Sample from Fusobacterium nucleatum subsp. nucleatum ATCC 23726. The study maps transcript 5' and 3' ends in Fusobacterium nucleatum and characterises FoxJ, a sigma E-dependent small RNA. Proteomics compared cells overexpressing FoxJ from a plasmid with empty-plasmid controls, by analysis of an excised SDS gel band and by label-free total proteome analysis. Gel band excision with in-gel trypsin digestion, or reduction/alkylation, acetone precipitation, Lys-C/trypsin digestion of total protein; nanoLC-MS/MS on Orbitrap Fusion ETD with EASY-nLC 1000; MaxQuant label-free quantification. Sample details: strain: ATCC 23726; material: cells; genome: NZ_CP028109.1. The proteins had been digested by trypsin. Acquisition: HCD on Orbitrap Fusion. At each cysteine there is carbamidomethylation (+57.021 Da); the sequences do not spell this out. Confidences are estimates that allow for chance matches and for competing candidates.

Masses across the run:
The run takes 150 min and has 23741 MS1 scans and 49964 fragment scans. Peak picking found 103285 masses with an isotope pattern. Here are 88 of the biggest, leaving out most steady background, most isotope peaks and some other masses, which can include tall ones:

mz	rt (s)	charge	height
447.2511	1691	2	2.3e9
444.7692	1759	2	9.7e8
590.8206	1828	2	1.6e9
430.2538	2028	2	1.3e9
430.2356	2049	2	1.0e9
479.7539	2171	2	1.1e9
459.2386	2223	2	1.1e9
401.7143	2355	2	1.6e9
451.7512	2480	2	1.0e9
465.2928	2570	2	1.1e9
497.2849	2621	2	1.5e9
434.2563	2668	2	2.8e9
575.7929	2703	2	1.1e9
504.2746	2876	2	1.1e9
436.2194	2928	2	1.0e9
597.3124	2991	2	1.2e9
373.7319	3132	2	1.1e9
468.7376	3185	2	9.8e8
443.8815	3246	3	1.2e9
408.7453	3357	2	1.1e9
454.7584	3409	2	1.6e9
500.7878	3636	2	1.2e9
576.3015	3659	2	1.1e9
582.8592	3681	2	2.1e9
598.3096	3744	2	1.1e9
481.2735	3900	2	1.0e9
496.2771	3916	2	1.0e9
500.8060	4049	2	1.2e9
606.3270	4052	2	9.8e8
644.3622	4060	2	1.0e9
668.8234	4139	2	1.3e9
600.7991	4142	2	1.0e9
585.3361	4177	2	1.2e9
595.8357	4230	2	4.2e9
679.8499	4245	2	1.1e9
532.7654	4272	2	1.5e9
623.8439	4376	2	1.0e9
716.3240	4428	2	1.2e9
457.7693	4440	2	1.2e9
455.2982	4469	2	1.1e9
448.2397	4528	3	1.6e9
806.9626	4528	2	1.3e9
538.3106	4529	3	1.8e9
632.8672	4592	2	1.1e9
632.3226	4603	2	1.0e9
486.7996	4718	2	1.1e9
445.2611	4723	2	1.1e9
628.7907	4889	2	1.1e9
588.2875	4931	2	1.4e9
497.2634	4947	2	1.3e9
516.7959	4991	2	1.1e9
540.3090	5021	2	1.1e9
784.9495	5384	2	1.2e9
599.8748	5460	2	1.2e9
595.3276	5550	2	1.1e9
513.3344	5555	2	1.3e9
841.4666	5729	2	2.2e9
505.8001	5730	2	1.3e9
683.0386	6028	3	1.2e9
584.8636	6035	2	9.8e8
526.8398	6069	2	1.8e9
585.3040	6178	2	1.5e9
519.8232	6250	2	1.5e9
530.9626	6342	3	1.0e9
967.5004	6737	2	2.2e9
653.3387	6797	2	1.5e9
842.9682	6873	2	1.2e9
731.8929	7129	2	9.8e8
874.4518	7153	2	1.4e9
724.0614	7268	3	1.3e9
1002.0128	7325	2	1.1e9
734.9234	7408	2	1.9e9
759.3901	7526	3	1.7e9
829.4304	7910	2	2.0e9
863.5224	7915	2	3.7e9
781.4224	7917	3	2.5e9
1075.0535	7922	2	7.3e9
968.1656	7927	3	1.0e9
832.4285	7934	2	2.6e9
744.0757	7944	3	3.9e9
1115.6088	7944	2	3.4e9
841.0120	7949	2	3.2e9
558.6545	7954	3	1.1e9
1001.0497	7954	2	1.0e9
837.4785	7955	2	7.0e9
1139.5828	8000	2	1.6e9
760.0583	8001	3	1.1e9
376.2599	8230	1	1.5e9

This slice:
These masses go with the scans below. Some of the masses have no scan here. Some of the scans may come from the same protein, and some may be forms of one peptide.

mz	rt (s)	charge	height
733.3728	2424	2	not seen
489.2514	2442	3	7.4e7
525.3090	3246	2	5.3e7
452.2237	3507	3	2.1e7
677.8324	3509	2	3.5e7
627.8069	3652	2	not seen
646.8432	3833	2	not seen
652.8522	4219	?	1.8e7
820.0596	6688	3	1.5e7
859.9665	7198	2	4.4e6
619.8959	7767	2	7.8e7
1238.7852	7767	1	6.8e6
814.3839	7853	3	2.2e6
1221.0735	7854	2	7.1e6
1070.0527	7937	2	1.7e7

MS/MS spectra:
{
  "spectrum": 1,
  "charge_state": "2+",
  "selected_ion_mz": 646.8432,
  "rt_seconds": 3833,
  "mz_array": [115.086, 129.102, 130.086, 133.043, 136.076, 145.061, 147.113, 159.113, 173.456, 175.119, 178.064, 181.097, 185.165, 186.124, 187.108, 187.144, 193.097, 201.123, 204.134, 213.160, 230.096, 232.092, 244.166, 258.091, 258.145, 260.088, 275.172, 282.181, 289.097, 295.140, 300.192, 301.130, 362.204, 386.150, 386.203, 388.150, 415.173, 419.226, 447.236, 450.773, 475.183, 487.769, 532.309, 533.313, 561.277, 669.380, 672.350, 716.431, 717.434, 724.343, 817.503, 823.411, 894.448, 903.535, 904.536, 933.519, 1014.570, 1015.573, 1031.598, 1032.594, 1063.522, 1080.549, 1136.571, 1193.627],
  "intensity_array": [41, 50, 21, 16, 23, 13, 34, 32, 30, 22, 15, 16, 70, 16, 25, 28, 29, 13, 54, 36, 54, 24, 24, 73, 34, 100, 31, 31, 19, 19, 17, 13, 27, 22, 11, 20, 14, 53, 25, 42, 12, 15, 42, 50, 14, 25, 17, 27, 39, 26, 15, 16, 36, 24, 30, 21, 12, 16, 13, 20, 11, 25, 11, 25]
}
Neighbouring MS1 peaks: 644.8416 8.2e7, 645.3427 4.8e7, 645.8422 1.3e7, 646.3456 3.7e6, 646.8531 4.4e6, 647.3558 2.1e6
Identified fragments: 147.113 -> y1 +K, 244.166 -> y2 +P, 933.519 -> y8, 1032.594 -> y9 +V, 145.061 -> b2 +SG, 260.088 -> b3 +D, 129.102 -> y1-H2O, 130.086 -> y1-NH3, 232.092 -> a3, 136.076 -> immonium Y
What it could be:
1. SGDVPGPFKYPK isolated at M+1 [0.50]
Protein: L-serine ammonia-lyase (sdaA, D5RCJ4), if the peptide is right

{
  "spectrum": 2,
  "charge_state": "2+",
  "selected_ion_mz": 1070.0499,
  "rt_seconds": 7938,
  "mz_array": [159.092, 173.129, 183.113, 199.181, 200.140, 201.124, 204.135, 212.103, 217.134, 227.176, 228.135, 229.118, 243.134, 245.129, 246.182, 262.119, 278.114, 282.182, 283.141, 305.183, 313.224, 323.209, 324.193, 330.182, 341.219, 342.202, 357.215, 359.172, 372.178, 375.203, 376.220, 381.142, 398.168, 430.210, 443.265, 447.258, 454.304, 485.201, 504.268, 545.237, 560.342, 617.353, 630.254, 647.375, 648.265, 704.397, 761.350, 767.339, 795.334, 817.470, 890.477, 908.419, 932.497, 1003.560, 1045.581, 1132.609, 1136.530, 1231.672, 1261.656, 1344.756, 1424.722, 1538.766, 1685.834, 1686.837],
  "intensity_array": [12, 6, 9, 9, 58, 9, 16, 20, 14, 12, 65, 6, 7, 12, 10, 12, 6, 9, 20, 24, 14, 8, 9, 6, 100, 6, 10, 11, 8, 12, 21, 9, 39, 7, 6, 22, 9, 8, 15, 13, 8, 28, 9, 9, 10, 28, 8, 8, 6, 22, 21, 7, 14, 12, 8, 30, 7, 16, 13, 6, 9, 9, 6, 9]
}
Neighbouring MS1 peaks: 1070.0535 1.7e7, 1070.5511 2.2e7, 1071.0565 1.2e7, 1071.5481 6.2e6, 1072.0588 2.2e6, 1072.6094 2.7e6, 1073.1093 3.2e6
Identified fragments: 204.135 -> y2 +GK, 305.183 -> y3 +T, 376.220 -> y4 +A, 447.258 -> y5 +A, 560.342 -> y6 +L, 647.375 -> y7 +S, 704.397 -> y8 +G, 890.477 -> y9 +W, 1003.560 -> y10 +L, 1132.609 -> y11 +E, 1231.672 -> y12 +V, 1344.756 -> y13 +I, 245.129 -> b2 +FP, 359.172 -> b3 +N, 430.210 -> b4 +A, 545.237 -> b5 +D, 795.334 -> b7 +SY, 908.419 -> b8 +I, 1136.530 -> b10 +VE, 217.134 -> a2, 767.339 -> a7, 283.141 -> internal-PNA, 324.193 -> internal-IVE-H2O, 342.202 -> internal-IVE, 357.215 -> internal-LAAT, 398.168 -> internal-PNAD, 485.201 -> internal-PNADS, 648.265 -> internal-PNADSY, 159.092 -> immonium W
What it could be:
1. FPNADSYIVELWGSLAATGK [0.90]
Protein: L-serine ammonia-lyase (sdaA, D5RCJ4)

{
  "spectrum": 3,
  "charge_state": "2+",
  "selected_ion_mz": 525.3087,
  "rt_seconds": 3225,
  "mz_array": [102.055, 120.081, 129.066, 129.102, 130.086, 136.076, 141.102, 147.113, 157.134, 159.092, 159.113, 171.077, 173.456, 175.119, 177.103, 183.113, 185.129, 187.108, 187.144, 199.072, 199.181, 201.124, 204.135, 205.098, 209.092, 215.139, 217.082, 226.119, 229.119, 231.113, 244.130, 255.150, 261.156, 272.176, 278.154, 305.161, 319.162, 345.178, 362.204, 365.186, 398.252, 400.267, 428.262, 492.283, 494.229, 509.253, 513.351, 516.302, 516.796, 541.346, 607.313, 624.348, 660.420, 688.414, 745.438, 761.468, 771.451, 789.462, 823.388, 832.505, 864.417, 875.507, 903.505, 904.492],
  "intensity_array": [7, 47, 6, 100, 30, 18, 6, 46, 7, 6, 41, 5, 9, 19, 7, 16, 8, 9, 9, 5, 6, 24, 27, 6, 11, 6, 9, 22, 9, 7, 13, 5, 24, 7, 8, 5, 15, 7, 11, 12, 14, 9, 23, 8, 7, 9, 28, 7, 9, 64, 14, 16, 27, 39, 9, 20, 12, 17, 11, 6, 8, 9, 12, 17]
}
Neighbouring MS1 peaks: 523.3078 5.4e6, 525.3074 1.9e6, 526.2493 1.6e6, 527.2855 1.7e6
Identified fragments: 147.113 -> y1 +K, 261.156 -> y2 +N, 362.204 -> y3 +T, 428.262 -> b4, 541.346 -> b5 +I, 688.414 -> b6 +F, 789.462 -> b7 +T, 903.505 -> b8 +N, 129.102 -> y1-H2O, 130.086 -> y1-NH3, 244.130 -> y2-NH3, 345.178 -> y3-NH3, 875.507 -> y8-H2O, 771.451 -> b7-H2O, 400.267 -> a4, 513.351 -> a5, 660.420 -> a6, 761.468 -> a7, 516.302 -> p-H2O 2+, 516.796 -> p-NH3 2+, 120.081 -> immonium F
What it could be:
1. RASLIFTNK [0.99]
Protein: L-serine ammonia-lyase (sdaA, D5RCJ4)
Looks chimeric with: EVSELESMK, 2+, precursor 526.25. Ions: 229.119 -> b2, 278.154 -> y2, 365.186 -> y3, 494.229 -> y4, 607.313 -> y5, 823.388 -> y7

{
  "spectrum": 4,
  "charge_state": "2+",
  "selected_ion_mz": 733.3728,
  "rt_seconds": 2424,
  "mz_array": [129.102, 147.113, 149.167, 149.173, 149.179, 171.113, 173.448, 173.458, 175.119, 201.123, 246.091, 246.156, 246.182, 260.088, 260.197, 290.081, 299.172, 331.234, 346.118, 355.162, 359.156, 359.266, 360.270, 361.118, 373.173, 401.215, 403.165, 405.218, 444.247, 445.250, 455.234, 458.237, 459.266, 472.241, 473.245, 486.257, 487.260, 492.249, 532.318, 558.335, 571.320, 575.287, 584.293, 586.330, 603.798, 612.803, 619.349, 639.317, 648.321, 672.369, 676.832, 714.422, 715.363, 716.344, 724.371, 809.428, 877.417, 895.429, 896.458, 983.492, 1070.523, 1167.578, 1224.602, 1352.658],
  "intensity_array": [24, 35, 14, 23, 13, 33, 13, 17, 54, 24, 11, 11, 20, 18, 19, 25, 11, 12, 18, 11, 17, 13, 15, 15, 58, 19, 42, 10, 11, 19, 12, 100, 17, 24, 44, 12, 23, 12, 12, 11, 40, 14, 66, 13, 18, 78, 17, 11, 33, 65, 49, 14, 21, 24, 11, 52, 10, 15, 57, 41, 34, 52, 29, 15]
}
Identified fragments: 175.119 -> y1 +R, 401.215 -> y3 +PE, 458.237 -> y4 +G, 571.320 -> y5 +I, 672.369 -> y6 +T, 809.428 -> y7 +H, 405.218 -> y7 2+, 896.458 -> y8 +S, 983.492 -> y9 +S, 492.249 -> y9 2+, 1070.523 -> y10 +S, 1167.578 -> y11 +P, 584.293 -> y11 2+, 1224.602 -> y12 +G, 612.803 -> y12 2+, 648.321 -> y13 2+ +A, 1352.658 -> y14 +G, 676.832 -> y14 2+, 171.113 -> b2 +IG, 299.172 -> b4 +AG, 895.429 -> b10, 575.287 -> y11-H2O 2+, 603.798 -> y12-H2O 2+, 639.317 -> b8-H2O, 877.417 -> b10-H2O, 724.371 -> p-H2O 2+, 359.156 -> internal-PSSS
What it could be:
1. IGAGPSSSHTIGPER [0.99]
Protein: L-serine ammonia-lyase (sdaA, D5RCJ4)

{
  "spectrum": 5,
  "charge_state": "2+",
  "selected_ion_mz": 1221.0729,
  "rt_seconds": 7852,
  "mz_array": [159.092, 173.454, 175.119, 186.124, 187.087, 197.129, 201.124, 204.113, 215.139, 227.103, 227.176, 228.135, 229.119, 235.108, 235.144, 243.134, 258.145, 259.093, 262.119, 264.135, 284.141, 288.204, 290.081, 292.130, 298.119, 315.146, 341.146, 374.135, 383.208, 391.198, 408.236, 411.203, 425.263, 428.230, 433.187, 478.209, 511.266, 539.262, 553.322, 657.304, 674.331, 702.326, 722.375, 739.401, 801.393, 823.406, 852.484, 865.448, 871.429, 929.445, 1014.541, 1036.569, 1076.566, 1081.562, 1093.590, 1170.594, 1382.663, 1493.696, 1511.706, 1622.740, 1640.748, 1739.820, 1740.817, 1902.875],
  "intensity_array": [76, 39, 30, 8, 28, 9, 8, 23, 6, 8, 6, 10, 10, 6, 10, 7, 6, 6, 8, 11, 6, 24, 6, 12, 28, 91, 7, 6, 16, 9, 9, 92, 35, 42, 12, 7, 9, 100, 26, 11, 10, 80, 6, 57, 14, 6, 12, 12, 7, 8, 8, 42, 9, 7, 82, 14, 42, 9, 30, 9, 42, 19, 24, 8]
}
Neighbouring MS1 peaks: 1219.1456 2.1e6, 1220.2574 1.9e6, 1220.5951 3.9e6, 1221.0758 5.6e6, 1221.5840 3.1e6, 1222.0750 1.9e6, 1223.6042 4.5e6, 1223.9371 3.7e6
Identified fragments: 175.119 -> y1 +R, 288.204 -> y2 +L, 425.263 -> y3 +H, 553.322 -> y4 +Q, 739.401 -> y5 +W, 852.484 -> y6 +I, 1036.569 -> y8 +PS, 1093.590 -> y9 +G, 1382.663 -> y11 +CE, 1511.706 -> y12 +E, 1640.748 -> y13 +E, 1739.820 -> y14 +V, 1902.875 -> y15 +Y, 411.203 -> b3 +(-17.03)-QLW, 539.262 -> b4 +Q, 702.326 -> b5 +Y, 801.393 -> b6 +V, 408.236 -> y3-NH3, 722.375 -> y5-NH3, 1076.566 -> y9-NH3, 1493.696 -> y12-H2O, 1622.740 -> y13-H2O, 197.129 -> a2, 383.208 -> a3, 511.266 -> a4, 674.331 -> a5, 201.124 -> internal-SI, 229.119 -> internal-VE, 259.093 -> internal-EE, 264.135 -> internal-QY-CO, 290.081 -> internal-EC, 292.130 -> internal-QY, 315.146 -> internal-WQ, 391.198 -> internal-QYV, 428.230 -> internal-LWQ, 478.209 -> internal-WQY, 159.092 -> immonium W, 1740.817 -> y14 iso1
What it could be:
1. (-17.03)-QLWQYVEECEGPSIWQHLR [0.98]
Protein: L-serine ammonia-lyase (sdaA, D5RCJ4)

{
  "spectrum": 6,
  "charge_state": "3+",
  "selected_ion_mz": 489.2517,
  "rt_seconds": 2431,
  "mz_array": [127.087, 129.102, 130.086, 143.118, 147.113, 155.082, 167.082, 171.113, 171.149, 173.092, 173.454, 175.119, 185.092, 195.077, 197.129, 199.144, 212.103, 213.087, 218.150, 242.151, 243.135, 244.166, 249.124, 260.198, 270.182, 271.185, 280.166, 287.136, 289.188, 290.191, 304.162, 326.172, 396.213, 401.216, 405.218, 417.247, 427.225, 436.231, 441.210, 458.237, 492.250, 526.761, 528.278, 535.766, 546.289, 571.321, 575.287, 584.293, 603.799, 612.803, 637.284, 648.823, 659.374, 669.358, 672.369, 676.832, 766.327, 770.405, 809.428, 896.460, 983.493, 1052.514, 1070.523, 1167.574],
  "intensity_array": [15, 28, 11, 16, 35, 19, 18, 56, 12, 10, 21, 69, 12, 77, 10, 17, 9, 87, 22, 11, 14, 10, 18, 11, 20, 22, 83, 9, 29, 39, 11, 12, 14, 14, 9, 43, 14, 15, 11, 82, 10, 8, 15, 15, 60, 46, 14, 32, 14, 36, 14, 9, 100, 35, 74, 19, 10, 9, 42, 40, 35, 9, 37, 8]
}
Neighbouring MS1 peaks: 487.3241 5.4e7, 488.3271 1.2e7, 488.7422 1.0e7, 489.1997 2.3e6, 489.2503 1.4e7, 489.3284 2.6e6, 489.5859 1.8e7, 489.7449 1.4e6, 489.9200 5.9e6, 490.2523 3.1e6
Same neutral mass as scan 4, in a different charge state and at about the same time. Recurring here: that scan's y8, y9, y9 2+, y10, y11, y11 2+, y12 2+ and y14 2+.
Identified fragments: 175.119 -> y1 +R, 304.162 -> y2 +E, 401.216 -> y3 +P, 458.237 -> y4 +G, 571.321 -> y5 +I, 672.369 -> y6 +T, 809.428 -> y7 +H, 405.218 -> y7 2+, 896.460 -> y8 +S, 983.493 -> y9 +S, 492.250 -> y9 2+, 1070.523 -> y10 +S, 535.766 -> y10 2+, 1167.574 -> y11 +P, 584.293 -> y11 2+, 612.803 -> y12 2+ +G, 676.832 -> y14 2+ +GA, 171.113 -> b2 +IG, 242.151 -> b3 +A, 287.136 -> y2-NH3, 441.210 -> y4-NH3, 396.213 -> y7-H2O 2+, 1052.514 -> y10-H2O, 526.761 -> y10-H2O 2+, 575.287 -> y11-H2O 2+, 603.799 -> y12-H2O 2+, 143.118 -> a2, 127.087 -> internal-GP-CO, 155.082 -> internal-GP, 167.082 -> internal-PS-H2O, 185.092 -> internal-PS
What it could be:
1. IGAGPSSSHTIGPER [0.99]
Protein: L-serine ammonia-lyase (sdaA, D5RCJ4)

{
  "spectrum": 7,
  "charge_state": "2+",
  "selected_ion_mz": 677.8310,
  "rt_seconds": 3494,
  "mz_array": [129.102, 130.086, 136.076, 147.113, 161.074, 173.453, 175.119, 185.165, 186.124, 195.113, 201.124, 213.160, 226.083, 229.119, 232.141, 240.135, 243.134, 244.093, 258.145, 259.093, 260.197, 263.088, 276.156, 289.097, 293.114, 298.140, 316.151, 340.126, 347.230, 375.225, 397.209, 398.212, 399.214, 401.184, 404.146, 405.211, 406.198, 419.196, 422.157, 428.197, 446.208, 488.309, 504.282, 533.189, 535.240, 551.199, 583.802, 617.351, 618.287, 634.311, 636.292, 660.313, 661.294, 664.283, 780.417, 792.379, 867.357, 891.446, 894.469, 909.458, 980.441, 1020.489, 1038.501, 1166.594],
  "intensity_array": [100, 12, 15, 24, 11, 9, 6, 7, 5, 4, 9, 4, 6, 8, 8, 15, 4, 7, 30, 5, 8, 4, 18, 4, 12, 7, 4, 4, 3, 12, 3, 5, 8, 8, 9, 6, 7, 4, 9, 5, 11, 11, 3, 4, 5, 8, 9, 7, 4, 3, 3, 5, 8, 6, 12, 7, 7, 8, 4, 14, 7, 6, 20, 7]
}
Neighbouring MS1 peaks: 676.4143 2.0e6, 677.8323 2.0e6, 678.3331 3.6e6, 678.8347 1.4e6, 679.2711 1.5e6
Identified fragments: 147.113 -> y1 +K, 276.156 -> y2 +E, 375.225 -> y3 +V, 488.309 -> y4 +L, 617.351 -> y5 +E, 780.417 -> y6 +Y, 909.458 -> y7 +E, 1038.501 -> y8 +E, 1166.594 -> y9 +K, 583.802 -> y9 2+, 446.208 -> b4, 867.357 -> b7 +EYE, 980.441 -> b8 +L, 129.102 -> y1-H2O, 130.086 -> y1-NH3, 258.145 -> y2-H2O, 891.446 -> y7-H2O, 1020.489 -> y8-H2O, 428.197 -> b4-H2O, 161.074 -> a2, 185.165 -> internal-LV-CO, 201.124 -> internal-VE-CO, 213.160 -> internal-LV, 229.119 -> internal-VE, 243.134 -> internal-EL, 259.093 -> internal-EE, 293.114 -> internal-EY, 404.146 -> internal-EEY-H2O, 406.198 -> internal-YEL, 422.157 -> internal-EEY, 535.240 -> internal-EYEL, 551.199 -> internal-EEYE, 136.076 -> immonium Y
What it could be:
1. GMKEEYELVEK [0.99]
Protein: L-serine ammonia-lyase (sdaA, D5RCJ4)

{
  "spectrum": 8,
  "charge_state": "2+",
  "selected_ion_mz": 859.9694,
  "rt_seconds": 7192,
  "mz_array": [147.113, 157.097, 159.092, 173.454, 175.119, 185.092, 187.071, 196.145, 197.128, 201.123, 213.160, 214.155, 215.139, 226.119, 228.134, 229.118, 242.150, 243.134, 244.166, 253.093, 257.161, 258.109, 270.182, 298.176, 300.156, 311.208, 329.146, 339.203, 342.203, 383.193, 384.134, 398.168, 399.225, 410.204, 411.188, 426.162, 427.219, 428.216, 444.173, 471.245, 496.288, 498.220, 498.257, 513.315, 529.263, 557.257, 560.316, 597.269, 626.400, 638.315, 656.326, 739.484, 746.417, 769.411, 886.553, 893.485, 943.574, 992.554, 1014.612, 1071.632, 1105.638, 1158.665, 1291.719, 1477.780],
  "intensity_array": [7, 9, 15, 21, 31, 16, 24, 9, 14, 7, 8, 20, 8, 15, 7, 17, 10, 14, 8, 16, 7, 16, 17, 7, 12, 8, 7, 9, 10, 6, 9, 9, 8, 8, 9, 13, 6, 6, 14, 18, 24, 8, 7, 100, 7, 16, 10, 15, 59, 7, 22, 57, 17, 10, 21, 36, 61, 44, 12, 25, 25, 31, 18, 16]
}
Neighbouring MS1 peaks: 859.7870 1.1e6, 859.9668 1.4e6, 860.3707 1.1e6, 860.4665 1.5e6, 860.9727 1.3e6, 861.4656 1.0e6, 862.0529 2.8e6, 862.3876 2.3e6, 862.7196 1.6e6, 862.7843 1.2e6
Identified fragments: 175.119 -> y1 +R, 560.316 -> y6, 746.417 -> y8 +SV, 893.485 -> y9 +F, 992.554 -> y10 +V, 1105.638 -> y11 +I, 1291.719 -> y12 +W, 1477.780 -> y14 +GE, 242.150 -> b2 +QI, 428.216 -> b4 +GE, 410.204 -> b4-H2O, 411.188 -> b4-NH3, 597.269 -> b5-NH3, 214.155 -> a2, 300.156 -> internal-IGE, 159.092 -> immonium W
What it could be:
1. QIGEWIVFSVGGGTIR [0.99]
Protein: L-serine ammonia-lyase (sdaA, D5RCJ4)

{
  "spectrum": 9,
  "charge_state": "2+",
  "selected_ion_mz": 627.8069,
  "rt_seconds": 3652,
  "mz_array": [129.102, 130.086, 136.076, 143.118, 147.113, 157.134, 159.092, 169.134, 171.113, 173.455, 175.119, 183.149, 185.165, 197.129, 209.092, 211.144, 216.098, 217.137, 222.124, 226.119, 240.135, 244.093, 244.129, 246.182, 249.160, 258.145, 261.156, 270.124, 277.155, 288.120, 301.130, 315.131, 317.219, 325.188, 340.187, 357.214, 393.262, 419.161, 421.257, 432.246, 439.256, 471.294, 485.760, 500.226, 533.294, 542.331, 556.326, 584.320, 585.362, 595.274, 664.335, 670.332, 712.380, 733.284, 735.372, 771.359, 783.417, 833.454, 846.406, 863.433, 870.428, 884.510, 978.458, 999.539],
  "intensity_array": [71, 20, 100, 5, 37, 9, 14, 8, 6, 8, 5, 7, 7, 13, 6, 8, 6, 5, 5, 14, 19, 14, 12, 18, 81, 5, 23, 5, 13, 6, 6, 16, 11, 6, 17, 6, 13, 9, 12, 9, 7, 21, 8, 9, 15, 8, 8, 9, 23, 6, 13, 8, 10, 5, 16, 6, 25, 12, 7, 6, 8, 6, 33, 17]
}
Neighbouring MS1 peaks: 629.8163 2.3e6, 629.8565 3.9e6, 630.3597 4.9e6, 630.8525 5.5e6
Identified fragments: 147.113 -> y1 +K, 246.182 -> y2 +V, 317.219 -> y3 +A, 432.246 -> y4 +D, 533.294 -> y5 +T, 664.335 -> y6 +M, 735.372 -> y7 +A, 863.433 -> y8 +Q, 978.458 -> y9 +D, 277.155 -> b2 +YI, 129.102 -> y1-H2O, 130.086 -> y1-NH3, 258.145 -> y5-H2O 2+, 846.406 -> y8-NH3, 249.160 -> a2, 216.098 -> internal-DQ-CO, 244.093 -> internal-DQ, 288.120 -> internal-TDA, 315.131 -> internal-DQA, 419.161 -> internal-AMTD, 136.076 -> immonium Y
What it could be:
1. YIDQAMTDAVK [0.99]
Protein: L-serine ammonia-lyase (sdaA, D5RCJ4)
Looks chimeric with: LGLHYQAPLNK, 2+, precursor 627.35. Ions: 171.113 -> b2, 261.156 -> y2, 421.257 -> b4, 471.294 -> y4, 542.331 -> y5, 584.320 -> b5, 712.380 -> b6, 783.417 -> b7, 833.454 -> y7

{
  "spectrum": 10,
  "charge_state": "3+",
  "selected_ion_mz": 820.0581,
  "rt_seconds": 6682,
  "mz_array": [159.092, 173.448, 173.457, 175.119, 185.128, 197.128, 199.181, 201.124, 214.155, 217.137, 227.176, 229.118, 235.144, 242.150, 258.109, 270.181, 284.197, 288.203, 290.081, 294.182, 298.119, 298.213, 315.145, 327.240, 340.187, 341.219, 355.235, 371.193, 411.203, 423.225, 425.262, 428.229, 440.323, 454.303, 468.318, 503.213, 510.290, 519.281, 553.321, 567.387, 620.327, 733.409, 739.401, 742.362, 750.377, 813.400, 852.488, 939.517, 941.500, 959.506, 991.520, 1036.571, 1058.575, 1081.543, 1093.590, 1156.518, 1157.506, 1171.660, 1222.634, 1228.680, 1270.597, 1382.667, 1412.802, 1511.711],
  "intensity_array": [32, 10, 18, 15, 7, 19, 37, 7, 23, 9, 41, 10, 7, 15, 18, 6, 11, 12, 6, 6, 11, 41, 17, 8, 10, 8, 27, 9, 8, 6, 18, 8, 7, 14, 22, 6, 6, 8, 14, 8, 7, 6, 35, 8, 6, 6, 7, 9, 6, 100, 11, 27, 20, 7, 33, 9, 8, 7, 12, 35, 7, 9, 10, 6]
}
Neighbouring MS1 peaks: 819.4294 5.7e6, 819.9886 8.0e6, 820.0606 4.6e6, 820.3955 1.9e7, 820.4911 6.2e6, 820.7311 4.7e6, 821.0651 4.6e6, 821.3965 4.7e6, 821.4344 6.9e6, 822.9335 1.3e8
Compared with scan 5, this peptide measures about 17.02 Da heavier. The peaks in common include scan 5's y3, y4, y5, y6, y8, y9, y11 and y12. Shifted by that mass: that scan's b3 to 428.229.
Identified fragments: 175.119 -> y1 +R, 288.203 -> y2 +L, 425.262 -> y3 +H, 553.321 -> y4 +Q, 739.401 -> y5 +W, 852.488 -> y6 +I, 939.517 -> y7 +S, 1036.571 -> y8 +P, 1093.590 -> y9 +G, 1222.634 -> y10 +E, 1382.667 -> y11 +C, 1511.711 -> y12 +E, 242.150 -> b2 +QL, 428.229 -> b3 +W, 411.203 -> b3-NH3, 214.155 -> a2, 159.092 -> immonium W
What it could be:
1. QLWQYVEECEGPSIWQHLR [0.99]
Protein: L-serine ammonia-lyase (sdaA, D5RCJ4)
Looks chimeric with: SPEVSHILAGINGVEVLDDYTVK, 3+, precursor 819.10. Ions: 510.290 -> y4, 750.377 -> b7, 991.520 -> b10, 1081.543 -> y9

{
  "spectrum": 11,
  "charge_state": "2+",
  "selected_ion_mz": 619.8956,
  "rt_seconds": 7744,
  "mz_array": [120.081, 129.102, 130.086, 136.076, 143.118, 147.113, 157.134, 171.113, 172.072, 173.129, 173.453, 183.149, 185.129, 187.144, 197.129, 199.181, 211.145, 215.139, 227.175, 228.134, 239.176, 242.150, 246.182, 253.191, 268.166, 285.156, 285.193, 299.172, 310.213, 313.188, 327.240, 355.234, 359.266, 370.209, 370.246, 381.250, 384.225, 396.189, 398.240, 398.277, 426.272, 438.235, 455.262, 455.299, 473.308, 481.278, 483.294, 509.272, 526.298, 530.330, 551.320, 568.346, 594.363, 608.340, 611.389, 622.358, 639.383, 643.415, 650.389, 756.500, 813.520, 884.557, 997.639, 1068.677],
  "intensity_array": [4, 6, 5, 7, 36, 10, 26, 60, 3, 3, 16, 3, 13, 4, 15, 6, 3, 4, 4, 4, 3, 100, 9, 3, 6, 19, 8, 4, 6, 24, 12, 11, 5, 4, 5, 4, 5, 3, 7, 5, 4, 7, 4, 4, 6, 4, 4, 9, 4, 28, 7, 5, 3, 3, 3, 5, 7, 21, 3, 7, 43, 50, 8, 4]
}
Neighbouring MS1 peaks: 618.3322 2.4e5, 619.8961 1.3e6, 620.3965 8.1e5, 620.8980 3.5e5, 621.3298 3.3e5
Identified fragments: 147.113 -> y1 +K, 246.182 -> y2 +V, 359.266 -> y3 +L, 473.308 -> y4 +N, 530.330 -> y5 +G, 643.415 -> y6 +I, 756.500 -> y7 +L, 813.520 -> y8 +G, 884.557 -> y9 +A, 997.639 -> y10 +I, 1068.677 -> y11 +A, 171.113 -> b2 +GL, 242.150 -> b3 +A, 355.234 -> b4 +I, 426.272 -> b5 +A, 483.294 -> b6 +G, 129.102 -> y1-H2O, 130.086 -> y1-NH3, 455.299 -> y4-H2O, 143.118 -> a2, 327.240 -> a4, 398.277 -> a5, 157.134 -> internal-LA-CO, 172.072 -> internal-GN, 185.129 -> internal-LA, 199.181 -> internal-LI-CO, 227.175 -> internal-LI, 228.134 -> internal-NL, 285.156 -> internal-IGN, 313.188 -> internal-AIAG, 384.225 -> internal-GNLV, 398.240 -> internal-LIGN
What it could be:
1. GLAIAGLIGNLVK [0.99]
Protein: L-serine ammonia-lyase (sdaA, D5RCJ4)

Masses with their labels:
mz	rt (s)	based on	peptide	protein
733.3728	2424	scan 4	IGAGPSSSHTIGPER	sdaA
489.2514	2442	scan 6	IGAGPSSSHTIGPER	sdaA
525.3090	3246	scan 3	RASLIFTNK	sdaA
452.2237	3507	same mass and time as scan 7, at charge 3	GMKEEYELVEK	sdaA
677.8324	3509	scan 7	GMKEEYELVEK	sdaA
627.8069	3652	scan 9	YIDQAMTDAVK	sdaA
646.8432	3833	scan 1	SGDVPGPFKYPK isolated at M+1 (only a guess)	sdaA, if the peptide is right
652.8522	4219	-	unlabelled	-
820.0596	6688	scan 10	QLWQYVEECEGPSIWQHLR	sdaA
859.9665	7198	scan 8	QIGEWIVFSVGGGTIR	sdaA
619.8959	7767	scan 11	GLAIAGLIGNLVK	sdaA
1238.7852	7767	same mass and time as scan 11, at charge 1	GLAIAGLIGNLVK	sdaA
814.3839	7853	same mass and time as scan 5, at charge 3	(-17.03)-QLWQYVEECEGPSIWQHLR	sdaA
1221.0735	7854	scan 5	(-17.03)-QLWQYVEECEGPSIWQHLR	sdaA
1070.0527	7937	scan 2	FPNADSYIVELWGSLAATGK	sdaA

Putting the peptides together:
- Scans 2, 3, 4, 5, 6, 7, 8, 9, 10 and 11: 8 peptides of L-serine ammonia-lyase (sdaA, D5RCJ4). These scans cover residues 10-24, 33-52, 97-112, 145-174, 204-212, 248-258 and 263-275 of its 408 residues. Scan 1 may belong here too.